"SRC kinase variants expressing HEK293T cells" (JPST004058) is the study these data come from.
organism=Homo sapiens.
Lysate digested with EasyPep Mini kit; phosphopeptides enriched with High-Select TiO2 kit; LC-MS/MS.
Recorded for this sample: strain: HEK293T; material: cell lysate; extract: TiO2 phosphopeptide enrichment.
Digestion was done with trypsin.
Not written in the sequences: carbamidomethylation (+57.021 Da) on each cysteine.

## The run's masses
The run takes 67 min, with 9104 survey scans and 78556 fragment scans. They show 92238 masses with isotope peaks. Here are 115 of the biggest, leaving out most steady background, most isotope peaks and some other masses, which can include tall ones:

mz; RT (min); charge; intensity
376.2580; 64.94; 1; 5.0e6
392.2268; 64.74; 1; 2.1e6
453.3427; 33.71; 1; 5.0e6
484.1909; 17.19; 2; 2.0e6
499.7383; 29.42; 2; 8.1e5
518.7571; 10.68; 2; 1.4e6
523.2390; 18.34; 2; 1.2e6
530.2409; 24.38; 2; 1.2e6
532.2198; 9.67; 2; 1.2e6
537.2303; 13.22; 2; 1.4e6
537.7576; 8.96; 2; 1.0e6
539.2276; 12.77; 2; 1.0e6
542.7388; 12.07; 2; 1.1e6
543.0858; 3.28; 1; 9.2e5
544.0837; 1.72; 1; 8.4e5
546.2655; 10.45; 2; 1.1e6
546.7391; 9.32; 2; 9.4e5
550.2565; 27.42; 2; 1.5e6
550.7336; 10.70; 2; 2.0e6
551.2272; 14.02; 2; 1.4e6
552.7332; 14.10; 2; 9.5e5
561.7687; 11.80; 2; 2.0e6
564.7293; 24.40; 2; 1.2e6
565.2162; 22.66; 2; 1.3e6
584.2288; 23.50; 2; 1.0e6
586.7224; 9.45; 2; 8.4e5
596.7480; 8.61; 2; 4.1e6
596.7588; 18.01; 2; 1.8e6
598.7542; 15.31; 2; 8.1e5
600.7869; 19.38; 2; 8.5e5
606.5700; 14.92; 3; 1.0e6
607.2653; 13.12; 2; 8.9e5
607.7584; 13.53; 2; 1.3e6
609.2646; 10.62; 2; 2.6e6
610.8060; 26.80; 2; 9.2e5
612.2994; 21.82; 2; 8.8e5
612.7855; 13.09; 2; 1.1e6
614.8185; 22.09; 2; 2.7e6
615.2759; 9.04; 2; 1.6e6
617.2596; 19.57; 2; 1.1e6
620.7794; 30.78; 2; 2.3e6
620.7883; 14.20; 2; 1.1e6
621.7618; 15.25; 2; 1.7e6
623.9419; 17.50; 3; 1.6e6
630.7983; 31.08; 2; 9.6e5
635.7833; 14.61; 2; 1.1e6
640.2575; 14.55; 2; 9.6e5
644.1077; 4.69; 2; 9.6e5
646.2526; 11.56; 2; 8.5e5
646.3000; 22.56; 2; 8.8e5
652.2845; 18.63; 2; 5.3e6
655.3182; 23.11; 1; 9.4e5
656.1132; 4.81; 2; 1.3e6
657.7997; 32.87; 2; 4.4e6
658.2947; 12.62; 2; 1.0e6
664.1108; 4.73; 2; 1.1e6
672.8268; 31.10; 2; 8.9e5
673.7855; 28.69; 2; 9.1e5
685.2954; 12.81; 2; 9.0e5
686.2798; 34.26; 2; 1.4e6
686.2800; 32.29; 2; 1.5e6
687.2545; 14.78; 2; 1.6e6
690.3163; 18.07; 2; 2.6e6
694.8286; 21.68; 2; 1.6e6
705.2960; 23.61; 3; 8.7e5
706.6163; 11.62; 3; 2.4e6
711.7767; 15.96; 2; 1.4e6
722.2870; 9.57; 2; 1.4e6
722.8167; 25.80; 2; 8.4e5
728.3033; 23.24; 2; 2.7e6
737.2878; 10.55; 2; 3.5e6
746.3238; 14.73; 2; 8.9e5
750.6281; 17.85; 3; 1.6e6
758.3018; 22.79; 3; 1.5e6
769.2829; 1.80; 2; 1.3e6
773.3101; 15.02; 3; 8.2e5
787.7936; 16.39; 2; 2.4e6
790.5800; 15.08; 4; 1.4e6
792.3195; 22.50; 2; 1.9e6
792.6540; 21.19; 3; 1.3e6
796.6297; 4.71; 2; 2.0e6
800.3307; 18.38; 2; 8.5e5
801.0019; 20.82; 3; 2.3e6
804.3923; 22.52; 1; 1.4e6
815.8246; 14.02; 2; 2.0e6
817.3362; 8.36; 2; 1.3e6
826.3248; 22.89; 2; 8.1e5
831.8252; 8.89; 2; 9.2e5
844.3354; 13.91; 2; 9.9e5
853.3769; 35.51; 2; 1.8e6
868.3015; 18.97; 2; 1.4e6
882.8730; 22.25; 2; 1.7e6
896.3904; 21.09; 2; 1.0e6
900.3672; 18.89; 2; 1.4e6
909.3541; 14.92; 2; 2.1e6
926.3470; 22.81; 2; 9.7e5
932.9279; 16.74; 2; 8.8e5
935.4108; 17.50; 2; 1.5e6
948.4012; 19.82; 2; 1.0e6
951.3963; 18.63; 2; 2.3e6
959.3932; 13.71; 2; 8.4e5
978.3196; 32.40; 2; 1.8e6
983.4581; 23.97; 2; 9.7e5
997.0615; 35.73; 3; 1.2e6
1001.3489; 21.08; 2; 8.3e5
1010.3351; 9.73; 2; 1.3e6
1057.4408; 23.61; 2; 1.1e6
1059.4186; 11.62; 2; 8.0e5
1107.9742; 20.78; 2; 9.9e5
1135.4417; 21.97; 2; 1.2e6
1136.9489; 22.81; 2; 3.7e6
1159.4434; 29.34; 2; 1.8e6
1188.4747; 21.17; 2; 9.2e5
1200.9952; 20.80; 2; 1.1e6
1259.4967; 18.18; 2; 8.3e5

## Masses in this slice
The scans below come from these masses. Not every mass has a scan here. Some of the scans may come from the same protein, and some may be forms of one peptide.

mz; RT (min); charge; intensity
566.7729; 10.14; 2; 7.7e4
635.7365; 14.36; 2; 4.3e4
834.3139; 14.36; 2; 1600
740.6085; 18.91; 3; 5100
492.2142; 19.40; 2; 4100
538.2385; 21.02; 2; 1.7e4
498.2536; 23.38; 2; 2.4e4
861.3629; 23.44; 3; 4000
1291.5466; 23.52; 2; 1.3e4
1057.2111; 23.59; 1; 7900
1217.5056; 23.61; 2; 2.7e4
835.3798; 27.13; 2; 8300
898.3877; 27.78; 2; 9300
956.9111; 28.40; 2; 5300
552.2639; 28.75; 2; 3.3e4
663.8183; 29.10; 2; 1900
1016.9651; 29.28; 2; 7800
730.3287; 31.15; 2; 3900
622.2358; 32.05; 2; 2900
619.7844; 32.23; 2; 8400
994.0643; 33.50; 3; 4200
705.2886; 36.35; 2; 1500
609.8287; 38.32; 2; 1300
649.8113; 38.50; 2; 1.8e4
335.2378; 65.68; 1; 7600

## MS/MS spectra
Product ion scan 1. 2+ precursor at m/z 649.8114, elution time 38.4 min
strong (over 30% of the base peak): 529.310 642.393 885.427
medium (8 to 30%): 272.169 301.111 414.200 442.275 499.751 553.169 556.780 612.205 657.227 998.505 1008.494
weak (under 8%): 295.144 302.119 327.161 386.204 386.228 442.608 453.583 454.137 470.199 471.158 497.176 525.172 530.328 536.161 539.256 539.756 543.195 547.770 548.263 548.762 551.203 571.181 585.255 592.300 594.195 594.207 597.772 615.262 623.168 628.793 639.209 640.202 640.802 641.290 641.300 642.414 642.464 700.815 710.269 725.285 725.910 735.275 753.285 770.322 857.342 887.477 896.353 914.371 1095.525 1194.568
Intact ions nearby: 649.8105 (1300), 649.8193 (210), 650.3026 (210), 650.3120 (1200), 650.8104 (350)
Assigned peaks: {"272.169": "y2 +PR", "442.275": "y4 +GL", "529.310": "y5 +S", "642.393": "y6 +I", "885.427": "y7 +Y[Phospho]", "998.505": "y8 +L", "499.751": "y8(2+)", "556.780": "y9(2+) +N", "592.300": "y10(2+) +A", "301.111": "b3 +DAN", "414.200": "b4 +L", "657.227": "b5 +Y[Phospho]", "770.322": "b6 +I", "857.342": "b7 +S", "914.371": "b8 +G", "1095.525": "y9-NH3", "547.770": "y9-H2O(2+)", "548.263": "y9-NH3(2+)", "639.209": "b5-H2O", "640.202": "b5-NH3", "753.285": "b6-NH3", "896.353": "b8-H2O", "386.204": "a4", "640.802": "parent-H2O(2+)", "641.300": "parent-NH3(2+)", "548.762": "y9-NH3(2+)+i"}
Peptide candidates: {"DANLY[Phospho]ISGLPR": 0.99}
Protein: ELAV-like protein 1 (ELAVL1, Q15717)

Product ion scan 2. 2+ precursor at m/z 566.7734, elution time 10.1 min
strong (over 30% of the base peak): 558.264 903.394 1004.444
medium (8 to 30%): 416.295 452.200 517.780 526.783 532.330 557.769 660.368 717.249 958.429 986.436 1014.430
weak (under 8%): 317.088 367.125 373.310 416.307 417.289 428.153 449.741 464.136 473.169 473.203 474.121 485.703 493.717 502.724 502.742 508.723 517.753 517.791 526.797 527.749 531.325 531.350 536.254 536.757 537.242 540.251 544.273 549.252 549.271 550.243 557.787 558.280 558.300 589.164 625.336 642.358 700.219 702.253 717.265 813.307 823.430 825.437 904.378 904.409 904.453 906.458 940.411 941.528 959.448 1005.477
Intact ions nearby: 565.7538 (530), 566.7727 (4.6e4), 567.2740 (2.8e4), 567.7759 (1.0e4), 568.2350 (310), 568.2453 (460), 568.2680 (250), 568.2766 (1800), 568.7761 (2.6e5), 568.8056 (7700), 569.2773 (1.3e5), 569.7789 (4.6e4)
Assigned peaks: {"416.295": "y3 +LKR", "531.325": "y4 +D", "660.368": "y5 +E", "903.394": "y6 +Y[Phospho]", "452.200": "y6(2+)", "1004.444": "y7 +T", "502.724": "y7(2+)", "717.249": "b5", "958.429": "b7 +LK", "642.358": "y5-H2O", "986.436": "y7-H2O", "493.717": "y7-H2O(2+)", "700.219": "b5-NH3", "813.307": "b6-NH3", "940.411": "b7-H2O", "517.780": "parent-H3PO4(2+)", "557.769": "parent-H2O(2+)", "558.264": "parent-NH3(2+)"}
Peptide candidates: {"KTY[Phospho]EDLKR": 0.99}
Protein: Splicing factor 3A subunit 3 (SF3A3, Q12874)

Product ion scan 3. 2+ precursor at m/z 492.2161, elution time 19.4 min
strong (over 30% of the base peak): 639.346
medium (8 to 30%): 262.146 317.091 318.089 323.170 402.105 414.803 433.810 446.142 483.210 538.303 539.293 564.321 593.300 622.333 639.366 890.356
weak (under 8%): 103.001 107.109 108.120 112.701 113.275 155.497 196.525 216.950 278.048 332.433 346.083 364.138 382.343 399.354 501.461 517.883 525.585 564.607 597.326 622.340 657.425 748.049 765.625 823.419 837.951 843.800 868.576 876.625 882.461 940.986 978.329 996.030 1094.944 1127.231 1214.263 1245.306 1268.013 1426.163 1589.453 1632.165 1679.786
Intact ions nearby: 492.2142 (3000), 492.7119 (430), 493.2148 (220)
Assigned peaks: {"262.146": "y2 +SR", "538.303": "y4 +YI", "639.346": "y5 +T", "317.091": "a2", "483.210": "parent-H2O(2+)"}
Peptide candidates: {"TY[Phospho]TYISR": 0.65, "T[Phospho]YTYISR": 0.10, "something else": 0.25}
Protein: F-box/WD repeat-containing protein 1A (BTRC, Q9Y297) (or a close relative), if the peptide is right

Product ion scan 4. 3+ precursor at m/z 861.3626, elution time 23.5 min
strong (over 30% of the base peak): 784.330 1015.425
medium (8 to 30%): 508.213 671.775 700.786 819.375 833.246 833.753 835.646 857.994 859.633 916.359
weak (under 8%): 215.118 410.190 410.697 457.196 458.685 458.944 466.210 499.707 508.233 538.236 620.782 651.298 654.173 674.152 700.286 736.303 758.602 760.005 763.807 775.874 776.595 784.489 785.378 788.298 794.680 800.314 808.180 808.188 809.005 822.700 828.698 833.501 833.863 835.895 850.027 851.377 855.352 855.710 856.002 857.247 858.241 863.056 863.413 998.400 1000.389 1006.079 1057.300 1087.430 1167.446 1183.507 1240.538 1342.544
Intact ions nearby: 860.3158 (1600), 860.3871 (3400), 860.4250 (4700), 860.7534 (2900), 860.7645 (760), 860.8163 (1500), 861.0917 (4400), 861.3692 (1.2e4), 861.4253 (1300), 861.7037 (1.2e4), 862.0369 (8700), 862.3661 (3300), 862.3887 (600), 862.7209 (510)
Assigned peaks: {"538.236": "y4", "819.375": "y7 +PPS", "410.190": "y7(2+)", "1000.389": "y8 +T[Phospho]", "1087.430": "y9 +S", "1342.544": "y12 +PGT", "671.775": "y12(2+)", "700.286": "y13(2+) +G", "784.330": "y15(2+) +PA", "833.863": "y16(2+) +V", "788.298": "b7", "916.359": "b8 +Q", "1015.425": "b9 +V", "1183.507": "b11 +PA", "1240.538": "b12 +G", "651.298": "y13-H3PO4(2+)", "998.400": "b9-NH3", "828.698": "parent-H3PO4(3+)", "855.352": "parent-H2O(3+)"}
Peptide candidates: {"QENCGAQQVPAGPGTST[Phospho]PPSS[Phospho]PVR": 0.75, "QENCGAQQVPAGPGTS[Phospho]TPPSS[Phospho]PVR": 0.05, "something else": 0.20}
Protein: tRNA-dihydrouridine(47) synthase [NAD(P)(+)]-like (DUS3L, Q96G46)

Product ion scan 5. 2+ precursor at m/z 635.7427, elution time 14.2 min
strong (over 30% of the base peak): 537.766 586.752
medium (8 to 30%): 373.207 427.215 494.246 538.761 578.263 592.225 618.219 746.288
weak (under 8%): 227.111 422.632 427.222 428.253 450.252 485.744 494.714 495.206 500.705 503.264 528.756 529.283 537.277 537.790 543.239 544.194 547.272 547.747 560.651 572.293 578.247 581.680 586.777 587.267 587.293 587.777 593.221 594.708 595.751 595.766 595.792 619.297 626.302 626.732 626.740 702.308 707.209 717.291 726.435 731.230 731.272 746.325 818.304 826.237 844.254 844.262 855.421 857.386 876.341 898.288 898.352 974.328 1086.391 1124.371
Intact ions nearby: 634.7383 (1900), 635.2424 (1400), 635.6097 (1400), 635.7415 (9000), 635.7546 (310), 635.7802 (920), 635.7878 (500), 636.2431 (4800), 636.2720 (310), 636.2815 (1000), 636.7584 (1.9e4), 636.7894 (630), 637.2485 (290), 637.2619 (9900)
Assigned peaks: {"373.207": "y3 +PEK", "707.209": "y5 +S[Phospho]S[Phospho]", "844.262": "y6 +H", "422.632": "y6(2+)", "1086.391": "y8 +LE", "592.225": "y9(2+) +P", "427.222": "b4", "731.272": "b6 +HS[Phospho]", "898.288": "b7 +S[Phospho]", "1124.371": "b9 +PE", "746.288": "y6-H3PO4", "826.237": "y6-H2O", "494.714": "y8-H3PO4(2+)", "543.239": "y9-H3PO4(2+)", "586.752": "parent-H3PO4(2+)", "626.740": "parent-H2O(2+)"}
Peptide candidates: {"SPLEHS[Phospho]S[Phospho]PEK": 0.99}
Protein: Unconventional myosin-IXb (MYO9B, Q13459)

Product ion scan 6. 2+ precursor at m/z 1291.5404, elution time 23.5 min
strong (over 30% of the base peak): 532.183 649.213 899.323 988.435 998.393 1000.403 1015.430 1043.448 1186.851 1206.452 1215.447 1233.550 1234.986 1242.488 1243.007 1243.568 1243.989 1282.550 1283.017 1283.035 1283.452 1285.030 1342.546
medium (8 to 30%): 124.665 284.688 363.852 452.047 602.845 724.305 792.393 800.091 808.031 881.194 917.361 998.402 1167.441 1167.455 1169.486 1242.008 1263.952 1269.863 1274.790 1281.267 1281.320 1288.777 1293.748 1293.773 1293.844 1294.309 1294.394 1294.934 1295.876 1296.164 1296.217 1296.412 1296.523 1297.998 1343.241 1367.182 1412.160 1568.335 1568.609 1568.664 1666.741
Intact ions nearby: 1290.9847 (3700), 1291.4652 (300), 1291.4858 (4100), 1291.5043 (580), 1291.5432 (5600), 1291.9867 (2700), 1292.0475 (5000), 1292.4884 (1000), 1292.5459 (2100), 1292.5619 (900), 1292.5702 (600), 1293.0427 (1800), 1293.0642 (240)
Assigned peaks: {"1000.403": "y8", "1342.546": "y12", "1666.741": "y16", "532.183": "b4", "1015.430": "b9", "988.435": "y19-H2O(2+)", "899.323": "b8-NH3", "998.402": "b9-NH3", "1282.550": "parent-H2O(2+)", "1283.035": "parent-NH3(2+)"}
Peptide candidates: {"QENCGAQQVPAGPGTST[Phospho]PPSS[Phospho]PVR": 0.25, "QENCGAQQVPAGPGTSTPPS[Phospho]S[Phospho]PVR": 0.10, "QENCGAQQVPAGPGTS[Phospho]TPPSS[Phospho]PVR": 0.10, "QENCGAQQVPAGPGTST[Phospho]PPS[Phospho]SPVR": 0.05, "something else": 0.50}
Protein: tRNA-dihydrouridine(47) synthase [NAD(P)(+)]-like (DUS3L, Q96G46), if the peptide is right

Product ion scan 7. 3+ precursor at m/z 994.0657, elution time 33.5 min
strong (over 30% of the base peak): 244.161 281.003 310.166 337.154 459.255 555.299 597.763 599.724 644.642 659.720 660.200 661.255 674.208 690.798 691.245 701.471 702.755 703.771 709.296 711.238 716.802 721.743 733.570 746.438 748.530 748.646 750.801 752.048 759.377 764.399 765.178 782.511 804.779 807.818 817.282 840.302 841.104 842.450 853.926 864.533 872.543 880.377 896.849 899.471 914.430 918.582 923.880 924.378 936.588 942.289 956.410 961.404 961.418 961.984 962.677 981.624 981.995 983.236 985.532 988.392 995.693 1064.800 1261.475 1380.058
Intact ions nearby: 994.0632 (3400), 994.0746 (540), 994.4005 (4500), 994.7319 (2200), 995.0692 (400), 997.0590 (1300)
Assigned peaks: none
Peptide candidates: none found

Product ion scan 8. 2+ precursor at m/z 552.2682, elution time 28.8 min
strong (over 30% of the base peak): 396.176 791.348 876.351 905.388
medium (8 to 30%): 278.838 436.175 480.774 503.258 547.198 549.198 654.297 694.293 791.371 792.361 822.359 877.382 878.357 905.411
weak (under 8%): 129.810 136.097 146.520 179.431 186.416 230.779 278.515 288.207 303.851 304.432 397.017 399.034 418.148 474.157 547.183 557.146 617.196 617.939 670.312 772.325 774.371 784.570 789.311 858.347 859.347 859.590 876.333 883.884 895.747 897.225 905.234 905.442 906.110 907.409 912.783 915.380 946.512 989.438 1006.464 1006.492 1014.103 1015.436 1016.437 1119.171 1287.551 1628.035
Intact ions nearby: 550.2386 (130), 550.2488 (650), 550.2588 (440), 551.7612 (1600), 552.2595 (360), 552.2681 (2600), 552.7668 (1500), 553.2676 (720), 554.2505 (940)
Assigned peaks: {"694.293": "y4", "791.348": "y5 +P", "396.176": "y5(2+)", "905.388": "y6 +N"}
Peptide candidates: {"VVNPYY[Phospho]LR": 0.50, "VVNPY[Phospho]YLR": 0.45}
Protein: 5'-AMP-activated protein kinase catalytic subunit alpha-1 (PRKAA1, Q13131)

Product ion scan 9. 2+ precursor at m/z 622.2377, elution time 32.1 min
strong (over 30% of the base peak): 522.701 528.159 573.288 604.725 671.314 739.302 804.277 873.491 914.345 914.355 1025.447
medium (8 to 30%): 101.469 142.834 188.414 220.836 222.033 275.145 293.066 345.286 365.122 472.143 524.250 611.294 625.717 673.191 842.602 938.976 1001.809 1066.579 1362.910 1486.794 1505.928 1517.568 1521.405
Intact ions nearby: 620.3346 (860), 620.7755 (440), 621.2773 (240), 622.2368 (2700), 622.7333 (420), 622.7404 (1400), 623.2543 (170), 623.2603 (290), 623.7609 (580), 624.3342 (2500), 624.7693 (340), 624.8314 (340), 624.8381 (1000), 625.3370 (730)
Assigned peaks: {"524.250": "y4", "671.314": "y5 +F", "914.345": "y6 +Y[Phospho]"}
Peptide candidates: {"EAEY[Phospho]FFDSR": 0.90}
Protein: Terminal uridylyltransferase 4 (TUT4, Q5TAX3)

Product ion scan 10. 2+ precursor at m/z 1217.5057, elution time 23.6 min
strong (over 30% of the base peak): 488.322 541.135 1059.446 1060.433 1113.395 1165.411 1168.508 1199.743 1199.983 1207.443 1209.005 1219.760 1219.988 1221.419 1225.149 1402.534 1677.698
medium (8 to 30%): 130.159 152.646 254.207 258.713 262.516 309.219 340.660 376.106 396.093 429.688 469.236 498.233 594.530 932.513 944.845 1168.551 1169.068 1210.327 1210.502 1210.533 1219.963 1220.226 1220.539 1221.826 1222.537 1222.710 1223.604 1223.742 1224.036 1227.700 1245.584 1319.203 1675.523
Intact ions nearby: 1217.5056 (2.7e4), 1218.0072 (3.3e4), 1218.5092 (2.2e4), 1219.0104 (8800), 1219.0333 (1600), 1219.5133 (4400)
Assigned peaks: {"488.322": "y4", "932.513": "y9", "1677.698": "y14", "1060.433": "y18(2+)", "1168.508": "parent-H3PO4(2+)", "1209.005": "parent-NH3(2+)"}
Peptide candidates: {"WQPDTEEEY[Phospho]EDSSGNVVNKK": 0.60, "something else": 0.40}
Protein: Splicing factor 3A subunit 3 (SF3A3, Q12874), if the peptide is right

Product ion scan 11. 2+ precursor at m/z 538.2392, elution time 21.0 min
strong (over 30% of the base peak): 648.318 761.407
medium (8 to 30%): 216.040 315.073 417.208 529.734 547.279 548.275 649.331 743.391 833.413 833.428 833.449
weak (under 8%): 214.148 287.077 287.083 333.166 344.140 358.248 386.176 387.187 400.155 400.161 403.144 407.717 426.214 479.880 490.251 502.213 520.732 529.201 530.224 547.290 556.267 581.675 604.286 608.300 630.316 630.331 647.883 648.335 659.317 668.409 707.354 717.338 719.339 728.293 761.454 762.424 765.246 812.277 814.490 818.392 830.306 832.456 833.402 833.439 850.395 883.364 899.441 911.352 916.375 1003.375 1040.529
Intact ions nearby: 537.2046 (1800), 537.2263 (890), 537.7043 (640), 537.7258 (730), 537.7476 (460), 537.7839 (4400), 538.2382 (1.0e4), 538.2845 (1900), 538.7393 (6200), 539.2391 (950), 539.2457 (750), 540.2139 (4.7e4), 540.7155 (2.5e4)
Assigned peaks: {"490.251": "y4", "547.279": "y5 +G", "648.318": "y6 +T", "761.407": "y7 +L", "832.456": "y8 +A", "315.073": "b2 +Y[Phospho]A", "529.201": "b4 +LT", "830.306": "b7 +GDE", "630.316": "y6-H2O", "743.391": "y7-H2O", "407.717": "y8-H2O(2+)", "812.277": "b7-H2O", "911.352": "b8-H2O", "216.040": "a1", "287.077": "a2", "400.161": "a3", "529.734": "parent-NH3(2+)", "387.187": "int(LTGD)", "403.144": "int(TGDE)"}
Peptide candidates: {"Y[Phospho]ALTGDEVK": 0.99}
Protein: Small ribosomal subunit protein eS4, X isoform (RPS4X, P62701) (or a close relative)

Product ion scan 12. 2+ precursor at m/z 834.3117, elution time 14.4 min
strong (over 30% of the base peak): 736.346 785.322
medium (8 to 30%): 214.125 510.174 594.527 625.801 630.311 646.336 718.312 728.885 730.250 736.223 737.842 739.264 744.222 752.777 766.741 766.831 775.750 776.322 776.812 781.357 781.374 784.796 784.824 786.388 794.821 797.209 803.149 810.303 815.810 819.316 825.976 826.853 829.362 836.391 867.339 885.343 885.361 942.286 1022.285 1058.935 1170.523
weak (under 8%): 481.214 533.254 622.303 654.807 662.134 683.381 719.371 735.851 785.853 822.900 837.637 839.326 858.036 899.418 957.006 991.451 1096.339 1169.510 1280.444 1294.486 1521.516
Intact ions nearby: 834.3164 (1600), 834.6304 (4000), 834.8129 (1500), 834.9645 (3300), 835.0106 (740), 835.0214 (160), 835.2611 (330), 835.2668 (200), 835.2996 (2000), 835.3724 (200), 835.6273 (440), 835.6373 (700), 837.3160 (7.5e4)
Assigned peaks: {"533.254": "y4", "646.336": "y5 +I", "991.451": "y8 +TED", "510.174": "b4", "1022.285": "b8", "1521.516": "b12", "1294.486": "b11-H3PO4", "785.322": "parent-H3PO4(2+)"}
Peptide candidates: {"RGDT[Phospho]S[Phospho]TEDIQEEK": 0.85, "RGDTS[Phospho]T[Phospho]EDIQEEK": 0.05, "RGDT[Phospho]ST[Phospho]EDIQEEK": 0.05}
Protein: C-myc promoter-binding protein (DENND4A, Q7Z401)

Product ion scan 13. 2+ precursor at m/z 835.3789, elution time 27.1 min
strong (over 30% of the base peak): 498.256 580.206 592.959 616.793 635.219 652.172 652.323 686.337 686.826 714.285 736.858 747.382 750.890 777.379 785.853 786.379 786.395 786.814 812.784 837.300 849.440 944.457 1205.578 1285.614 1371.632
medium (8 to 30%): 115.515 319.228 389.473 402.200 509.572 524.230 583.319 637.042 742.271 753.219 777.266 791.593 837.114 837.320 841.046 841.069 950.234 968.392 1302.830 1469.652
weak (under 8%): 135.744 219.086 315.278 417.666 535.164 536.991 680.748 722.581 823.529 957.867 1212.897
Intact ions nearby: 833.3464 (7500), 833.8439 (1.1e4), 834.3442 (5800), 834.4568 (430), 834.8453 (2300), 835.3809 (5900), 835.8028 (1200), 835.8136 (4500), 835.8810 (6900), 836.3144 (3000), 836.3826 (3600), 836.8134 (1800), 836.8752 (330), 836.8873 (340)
Assigned peaks: {"747.382": "y6", "1205.578": "y10", "1469.652": "y12 +S[Phospho]P", "580.206": "b5", "1285.614": "y11-NH3", "1371.632": "y12-H3PO4", "686.337": "y12-H3PO4(2+)", "786.395": "parent-H3PO4(2+)"}
Peptide candidates: {"TVS[Phospho]PDEITTRPMDK": 0.60, "T[Phospho]VSPDEITTRPMDK": 0.15, "TVSPDEIT[Phospho]TRPMDK": 0.15, "something else": 0.10}
Protein: Outer kinetochore KNL1 complex subunit KNL1 (KNL1, Q8NG31)

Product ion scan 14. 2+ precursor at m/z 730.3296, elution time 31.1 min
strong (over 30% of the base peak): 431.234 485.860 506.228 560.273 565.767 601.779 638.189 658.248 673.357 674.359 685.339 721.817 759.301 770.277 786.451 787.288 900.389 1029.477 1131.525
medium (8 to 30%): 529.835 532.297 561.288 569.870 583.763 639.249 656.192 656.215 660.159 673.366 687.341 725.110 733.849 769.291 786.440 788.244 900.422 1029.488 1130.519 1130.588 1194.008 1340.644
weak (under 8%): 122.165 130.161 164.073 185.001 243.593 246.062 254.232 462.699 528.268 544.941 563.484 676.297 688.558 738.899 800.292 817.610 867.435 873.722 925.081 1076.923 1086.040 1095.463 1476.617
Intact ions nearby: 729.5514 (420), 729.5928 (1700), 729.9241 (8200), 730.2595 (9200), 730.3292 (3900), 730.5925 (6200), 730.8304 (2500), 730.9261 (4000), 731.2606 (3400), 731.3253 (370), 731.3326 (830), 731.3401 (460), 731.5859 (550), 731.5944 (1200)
Assigned peaks: {"431.234": "y3 +QQR", "560.273": "y4 +E", "673.366": "y5 +L", "786.451": "y6 +L", "1029.477": "y7 +Y[Phospho]", "1130.519": "y8 +T", "565.767": "y8(2+)", "787.288": "b6", "900.389": "b7 +L", "506.228": "y7-H2O(2+)", "656.192": "b5-H2O", "769.291": "b6-H2O", "759.301": "a6", "721.817": "parent-NH3(2+)"}
Peptide candidates: {"EEATY[Phospho]LLEQQR": 0.99}
Protein: Kinesin-like protein KIF1A (KIF1A, Q12756)

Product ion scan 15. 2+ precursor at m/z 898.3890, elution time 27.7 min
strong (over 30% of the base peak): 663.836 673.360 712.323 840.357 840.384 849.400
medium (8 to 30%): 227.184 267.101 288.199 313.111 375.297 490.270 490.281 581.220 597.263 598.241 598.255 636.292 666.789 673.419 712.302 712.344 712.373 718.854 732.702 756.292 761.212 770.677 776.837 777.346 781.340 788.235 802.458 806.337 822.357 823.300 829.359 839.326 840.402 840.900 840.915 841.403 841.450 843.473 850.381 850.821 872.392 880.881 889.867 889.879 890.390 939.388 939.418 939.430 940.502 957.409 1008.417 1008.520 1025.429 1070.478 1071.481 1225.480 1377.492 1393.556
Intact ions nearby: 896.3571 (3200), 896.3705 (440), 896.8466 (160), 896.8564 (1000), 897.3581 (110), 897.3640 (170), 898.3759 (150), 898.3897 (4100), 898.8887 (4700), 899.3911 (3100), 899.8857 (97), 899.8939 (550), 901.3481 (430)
Assigned peaks: {"288.199": "y2 +LR", "673.360": "y6", "840.357": "y7 +S[Phospho]", "939.430": "y8 +V", "1070.478": "y9 +M", "712.323": "y12(2+) +PQQ", "776.837": "y13(2+) +E", "598.241": "b5", "822.357": "y7-H2O", "841.450": "y8-H3PO4", "581.220": "b5-NH3", "839.326": "b7-H2O", "939.388": "b8-NH3", "1025.429": "b9-H3PO4", "849.400": "parent-H3PO4(2+)", "889.879": "parent-NH3(2+)"}
Peptide candidates: {"ENEPQQMVS[Phospho]PSNSLR": 0.98}
Protein: Zinc finger protein 106 (ZNF106, Q9H2Y7)

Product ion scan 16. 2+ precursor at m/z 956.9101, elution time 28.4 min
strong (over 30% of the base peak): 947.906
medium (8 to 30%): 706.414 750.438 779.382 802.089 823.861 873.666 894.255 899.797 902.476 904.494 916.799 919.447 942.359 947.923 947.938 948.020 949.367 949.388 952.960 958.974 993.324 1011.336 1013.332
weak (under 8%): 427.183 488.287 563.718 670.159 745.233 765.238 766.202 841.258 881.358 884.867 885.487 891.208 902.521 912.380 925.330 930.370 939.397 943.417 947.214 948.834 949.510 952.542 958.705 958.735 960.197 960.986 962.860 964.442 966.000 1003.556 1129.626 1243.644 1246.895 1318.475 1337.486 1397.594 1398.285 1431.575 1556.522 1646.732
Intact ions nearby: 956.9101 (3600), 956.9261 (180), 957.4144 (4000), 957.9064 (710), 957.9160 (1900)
Assigned peaks: {"902.476": "y8", "1129.626": "y10 +QV", "1243.644": "y11 +N", "1646.732": "y13 +CY[Phospho]", "823.861": "y13(2+)", "670.159": "b4", "1011.336": "b7 +NQV", "766.202": "b5-H2O", "894.255": "b6-H2O", "993.324": "b7-H2O", "1318.475": "b10-H2O", "1431.575": "b11-H2O", "947.906": "parent-H2O(2+)"}
Peptide candidates: {"EHCY[Phospho]NQVPVELSTEK": 0.90}
Protein: Bifunctional 3'-5' exonuclease/ATP-dependent helicase WRN (WRN, Q14191)

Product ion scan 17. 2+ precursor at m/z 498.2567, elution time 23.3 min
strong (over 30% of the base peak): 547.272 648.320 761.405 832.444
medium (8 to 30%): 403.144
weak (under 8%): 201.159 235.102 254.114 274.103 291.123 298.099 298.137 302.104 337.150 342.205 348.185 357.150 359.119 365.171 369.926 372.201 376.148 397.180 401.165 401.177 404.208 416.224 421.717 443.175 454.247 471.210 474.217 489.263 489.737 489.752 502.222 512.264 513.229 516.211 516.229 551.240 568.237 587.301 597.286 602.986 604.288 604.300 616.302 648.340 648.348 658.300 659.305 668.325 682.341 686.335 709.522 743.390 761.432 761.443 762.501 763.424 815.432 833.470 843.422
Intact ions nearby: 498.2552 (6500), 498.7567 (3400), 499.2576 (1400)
Relative to scan 11, this peptide measures about 79.96 Da lighter. Shared peaks include that scan's y5, y6, y7 and y8.
Assigned peaks: {"547.272": "y5", "648.320": "y6 +T", "761.405": "y7 +L", "832.444": "y8 +A", "743.390": "y7-H2O", "372.201": "y7-H2O(2+)", "274.103": "int(TGD)", "401.165": "int(GDEV)", "403.144": "int(TGDE)"}
Peptide candidates: {"YALTGDEVK": 0.99}
Protein: Small ribosomal subunit protein eS4, X isoform (RPS4X, P62701) (or a close relative)

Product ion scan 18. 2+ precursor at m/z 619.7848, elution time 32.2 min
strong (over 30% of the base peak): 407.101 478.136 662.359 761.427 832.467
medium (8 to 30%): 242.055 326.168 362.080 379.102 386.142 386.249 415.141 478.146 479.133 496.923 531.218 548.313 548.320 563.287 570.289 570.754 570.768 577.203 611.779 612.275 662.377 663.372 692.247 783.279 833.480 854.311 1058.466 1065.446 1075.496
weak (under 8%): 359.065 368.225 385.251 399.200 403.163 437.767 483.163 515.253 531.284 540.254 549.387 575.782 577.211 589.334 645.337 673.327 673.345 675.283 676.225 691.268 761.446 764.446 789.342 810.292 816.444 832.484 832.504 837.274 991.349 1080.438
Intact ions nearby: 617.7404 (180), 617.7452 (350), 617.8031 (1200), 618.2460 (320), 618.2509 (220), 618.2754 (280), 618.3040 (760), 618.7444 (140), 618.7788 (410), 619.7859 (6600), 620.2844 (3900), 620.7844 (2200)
Assigned peaks: {"385.251": "y3 +PLR", "548.320": "y4 +Y", "662.359": "y5 +N", "761.427": "y6 +V", "832.467": "y7 +A", "1075.496": "y8 +Y[Phospho]", "407.101": "b2 +YY[Phospho]", "478.136": "b3 +A", "577.203": "b4 +V", "854.311": "b6 +NY", "368.225": "y3-NH3", "531.284": "y4-NH3", "645.337": "y5-NH3", "1058.466": "y8-NH3", "837.274": "b6-NH3", "379.102": "a2"}
Peptide candidates: {"YY[Phospho]AVNYPLR": 0.85, "Y[Phospho]YAVNYPLR": 0.10}
Protein: Histone deacetylase 1 (HDAC1, Q13547)

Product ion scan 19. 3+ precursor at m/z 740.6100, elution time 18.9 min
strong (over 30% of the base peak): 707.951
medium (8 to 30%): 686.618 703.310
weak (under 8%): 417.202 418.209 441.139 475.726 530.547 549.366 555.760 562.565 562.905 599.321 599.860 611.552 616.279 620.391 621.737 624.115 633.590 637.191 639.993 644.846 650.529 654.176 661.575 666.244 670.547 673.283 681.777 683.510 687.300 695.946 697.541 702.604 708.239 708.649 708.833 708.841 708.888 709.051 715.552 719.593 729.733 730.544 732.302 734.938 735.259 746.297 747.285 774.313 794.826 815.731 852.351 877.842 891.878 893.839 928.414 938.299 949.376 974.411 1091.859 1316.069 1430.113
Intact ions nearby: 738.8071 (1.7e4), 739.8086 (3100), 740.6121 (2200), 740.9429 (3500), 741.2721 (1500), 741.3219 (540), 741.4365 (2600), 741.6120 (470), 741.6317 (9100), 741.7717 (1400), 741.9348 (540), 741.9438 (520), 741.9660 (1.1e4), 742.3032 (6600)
Assigned peaks: {"417.202": "y7(2+)", "774.313": "y13(2+)", "938.299": "b15(2+)", "707.951": "parent-H3PO4(3+)", "734.938": "parent-NH3(3+)"}
Peptide candidates: {"[Acetyl]-SNGY[Phospho]EDHM[Oxidation]AEDCRGDIGR": 0.55, "something else": 0.45}
Protein: ELAV-like protein 1 (ELAVL1, Q15717), if the peptide is right

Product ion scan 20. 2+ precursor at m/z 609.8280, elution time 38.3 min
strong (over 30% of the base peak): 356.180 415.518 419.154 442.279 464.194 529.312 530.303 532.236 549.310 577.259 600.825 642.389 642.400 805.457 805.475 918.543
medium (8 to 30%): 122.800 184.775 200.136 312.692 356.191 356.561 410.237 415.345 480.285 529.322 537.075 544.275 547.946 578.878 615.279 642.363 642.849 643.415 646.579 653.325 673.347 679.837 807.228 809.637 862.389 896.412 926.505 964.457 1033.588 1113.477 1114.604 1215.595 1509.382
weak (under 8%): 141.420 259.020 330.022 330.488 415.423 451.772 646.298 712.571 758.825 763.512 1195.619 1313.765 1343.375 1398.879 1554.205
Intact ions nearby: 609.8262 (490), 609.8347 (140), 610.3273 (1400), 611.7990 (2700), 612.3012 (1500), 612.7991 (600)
Relative to scan 1, this peptide measures about 79.97 Da lighter. Recurring here: that scan's y4, y5 and y6. Shifted by that mass: that scan's b5 to 577.259, y7 to 805.457, y8 to 918.543.
Assigned peaks: {"442.279": "y4", "529.312": "y5 +S", "642.389": "y6 +I", "805.457": "y7 +Y", "918.543": "y8 +L", "577.259": "b5", "312.692": "y6-H2O(2+)", "600.825": "parent-H2O(2+)"}
Peptide candidates: {"DANLYISGLPR": 0.99}
Protein: ELAV-like protein 1 (ELAVL1, Q15717)

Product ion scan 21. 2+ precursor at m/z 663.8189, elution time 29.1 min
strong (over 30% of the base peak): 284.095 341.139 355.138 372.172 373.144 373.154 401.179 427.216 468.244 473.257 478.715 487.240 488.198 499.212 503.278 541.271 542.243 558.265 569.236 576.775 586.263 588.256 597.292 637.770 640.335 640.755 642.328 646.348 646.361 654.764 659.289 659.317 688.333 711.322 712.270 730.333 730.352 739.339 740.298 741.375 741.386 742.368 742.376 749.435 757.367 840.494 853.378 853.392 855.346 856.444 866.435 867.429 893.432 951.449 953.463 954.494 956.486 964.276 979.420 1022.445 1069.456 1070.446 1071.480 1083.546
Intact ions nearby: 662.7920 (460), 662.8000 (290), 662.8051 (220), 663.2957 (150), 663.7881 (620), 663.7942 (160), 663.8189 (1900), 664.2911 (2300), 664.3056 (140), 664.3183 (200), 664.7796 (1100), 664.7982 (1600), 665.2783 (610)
Assigned peaks: {"468.244": "y4", "640.335": "y6 +AT", "741.375": "y7 +T", "1083.546": "y10 +QDV", "372.172": "b3 +GWQ", "586.263": "b5 +DV", "355.138": "b3-NH3", "569.236": "b5-NH3"}
Peptide candidates: {"GWQDVTATSAYK": 0.90}
Protein: Tumor protein D52 (TPD52, P55327)

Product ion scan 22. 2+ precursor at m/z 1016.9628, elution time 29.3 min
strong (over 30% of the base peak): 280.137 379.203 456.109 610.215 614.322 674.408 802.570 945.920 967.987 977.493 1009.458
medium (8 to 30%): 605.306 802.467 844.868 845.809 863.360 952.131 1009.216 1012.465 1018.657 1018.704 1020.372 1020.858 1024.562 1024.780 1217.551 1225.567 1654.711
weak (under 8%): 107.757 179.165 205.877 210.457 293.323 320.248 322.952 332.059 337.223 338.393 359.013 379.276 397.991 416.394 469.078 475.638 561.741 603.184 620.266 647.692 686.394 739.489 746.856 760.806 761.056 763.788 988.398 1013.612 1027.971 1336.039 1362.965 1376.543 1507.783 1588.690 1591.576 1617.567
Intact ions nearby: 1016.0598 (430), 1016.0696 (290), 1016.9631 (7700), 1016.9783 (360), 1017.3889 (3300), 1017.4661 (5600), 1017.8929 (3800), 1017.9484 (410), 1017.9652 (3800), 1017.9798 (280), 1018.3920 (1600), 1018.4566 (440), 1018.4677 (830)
Assigned peaks: {"674.408": "y6", "802.467": "y7 +Q", "1654.711": "y14", "945.920": "y16(2+) +HV", "280.137": "b3 +AAH", "379.203": "b4 +V", "605.306": "b6 +PE", "1376.543": "b13-H3PO4", "1588.690": "b15-H3PO4", "967.987": "parent-H3PO4(2+)"}
Peptide candidates: {"AAHVPENS[Phospho]DTEQDVLTVK": 0.35, "AAHVPENSDT[Phospho]EQDVLTVK": 0.10, "something else": 0.55}
Protein: Zinc finger protein 106 (ZNF106, Q9H2Y7), if the peptide is right

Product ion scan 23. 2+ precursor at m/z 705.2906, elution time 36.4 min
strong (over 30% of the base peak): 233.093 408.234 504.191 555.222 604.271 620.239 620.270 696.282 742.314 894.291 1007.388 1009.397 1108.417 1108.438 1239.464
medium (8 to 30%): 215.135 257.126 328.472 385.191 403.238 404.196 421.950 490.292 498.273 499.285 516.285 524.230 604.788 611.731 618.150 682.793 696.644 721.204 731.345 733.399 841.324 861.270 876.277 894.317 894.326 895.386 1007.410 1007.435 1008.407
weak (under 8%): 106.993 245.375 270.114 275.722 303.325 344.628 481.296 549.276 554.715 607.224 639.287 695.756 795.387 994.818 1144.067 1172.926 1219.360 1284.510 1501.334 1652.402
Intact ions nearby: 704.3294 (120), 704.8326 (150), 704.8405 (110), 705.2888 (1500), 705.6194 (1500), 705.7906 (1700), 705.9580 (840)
Assigned peaks: {"894.291": "y6", "1007.388": "y7 +I", "504.191": "y7(2+)", "1108.417": "y8 +T", "554.715": "y8(2+)", "1239.464": "y9 +M", "620.239": "y9(2+)", "516.285": "b5", "876.277": "y6-H2O", "611.731": "y9-NH3(2+)", "385.191": "b4-H2O", "498.273": "b5-H2O", "696.282": "parent-H2O(2+)"}
Peptide candidates: {"GLMTIY[Phospho]EDEMK": 0.90}
Protein: Ubiquitin carboxyl-terminal hydrolase 53 (USP53, Q70EK8)

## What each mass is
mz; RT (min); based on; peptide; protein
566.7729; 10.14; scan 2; KTY[Phospho]EDLKR; SF3A3
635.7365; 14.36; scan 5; SPLEHS[Phospho]S[Phospho]PEK; MYO9B
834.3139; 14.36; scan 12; RGDT[Phospho]S[Phospho]TEDIQEEK (site uncertain); DENND4A
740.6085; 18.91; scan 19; [Acetyl]-SNGY[Phospho]EDHM[Oxidation]AEDCRGDIGR (uncertain); ELAVL1, if the peptide is right
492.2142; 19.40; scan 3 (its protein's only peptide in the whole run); TY[Phospho]TYISR (uncertain); BTRC (or a close relative), if the peptide is right (rests on one peptide)
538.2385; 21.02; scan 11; Y[Phospho]ALTGDEVK; RPS4X (or a close relative)
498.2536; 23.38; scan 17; YALTGDEVK; RPS4X (or a close relative)
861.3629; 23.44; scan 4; QENCGAQQVPAGPGTST[Phospho]PPSS[Phospho]PVR (site uncertain); DUS3L
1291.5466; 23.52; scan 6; QENCGAQQVPAGPGTST[Phospho]PPSS[Phospho]PVR (only a guess); DUS3L, if the peptide is right
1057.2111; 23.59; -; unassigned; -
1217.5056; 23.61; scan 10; WQPDTEEEY[Phospho]EDSSGNVVNKK (uncertain); SF3A3, if the peptide is right
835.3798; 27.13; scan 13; TVS[Phospho]PDEITTRPMDK (site uncertain); KNL1
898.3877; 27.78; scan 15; ENEPQQMVS[Phospho]PSNSLR; ZNF106
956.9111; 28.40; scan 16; EHCY[Phospho]NQVPVELSTEK; WRN
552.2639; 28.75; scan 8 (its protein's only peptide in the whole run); VVNPYY[Phospho]LR (site uncertain); PRKAA1 (rests on one peptide)
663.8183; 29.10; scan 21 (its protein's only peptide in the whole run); GWQDVTATSAYK; TPD52 (rests on one peptide)
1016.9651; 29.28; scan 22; AAHVPENS[Phospho]DTEQDVLTVK (only a guess); ZNF106, if the peptide is right
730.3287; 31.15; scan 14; EEATY[Phospho]LLEQQR; KIF1A
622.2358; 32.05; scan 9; EAEY[Phospho]FFDSR; TUT4
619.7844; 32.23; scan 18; YY[Phospho]AVNYPLR (site uncertain); HDAC1
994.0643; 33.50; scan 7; unassigned; -
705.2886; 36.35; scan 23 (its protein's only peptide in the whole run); GLMTIY[Phospho]EDEMK; USP53 (rests on one peptide)
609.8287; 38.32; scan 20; DANLYISGLPR; ELAVL1
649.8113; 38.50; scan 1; DANLY[Phospho]ISGLPR; ELAVL1
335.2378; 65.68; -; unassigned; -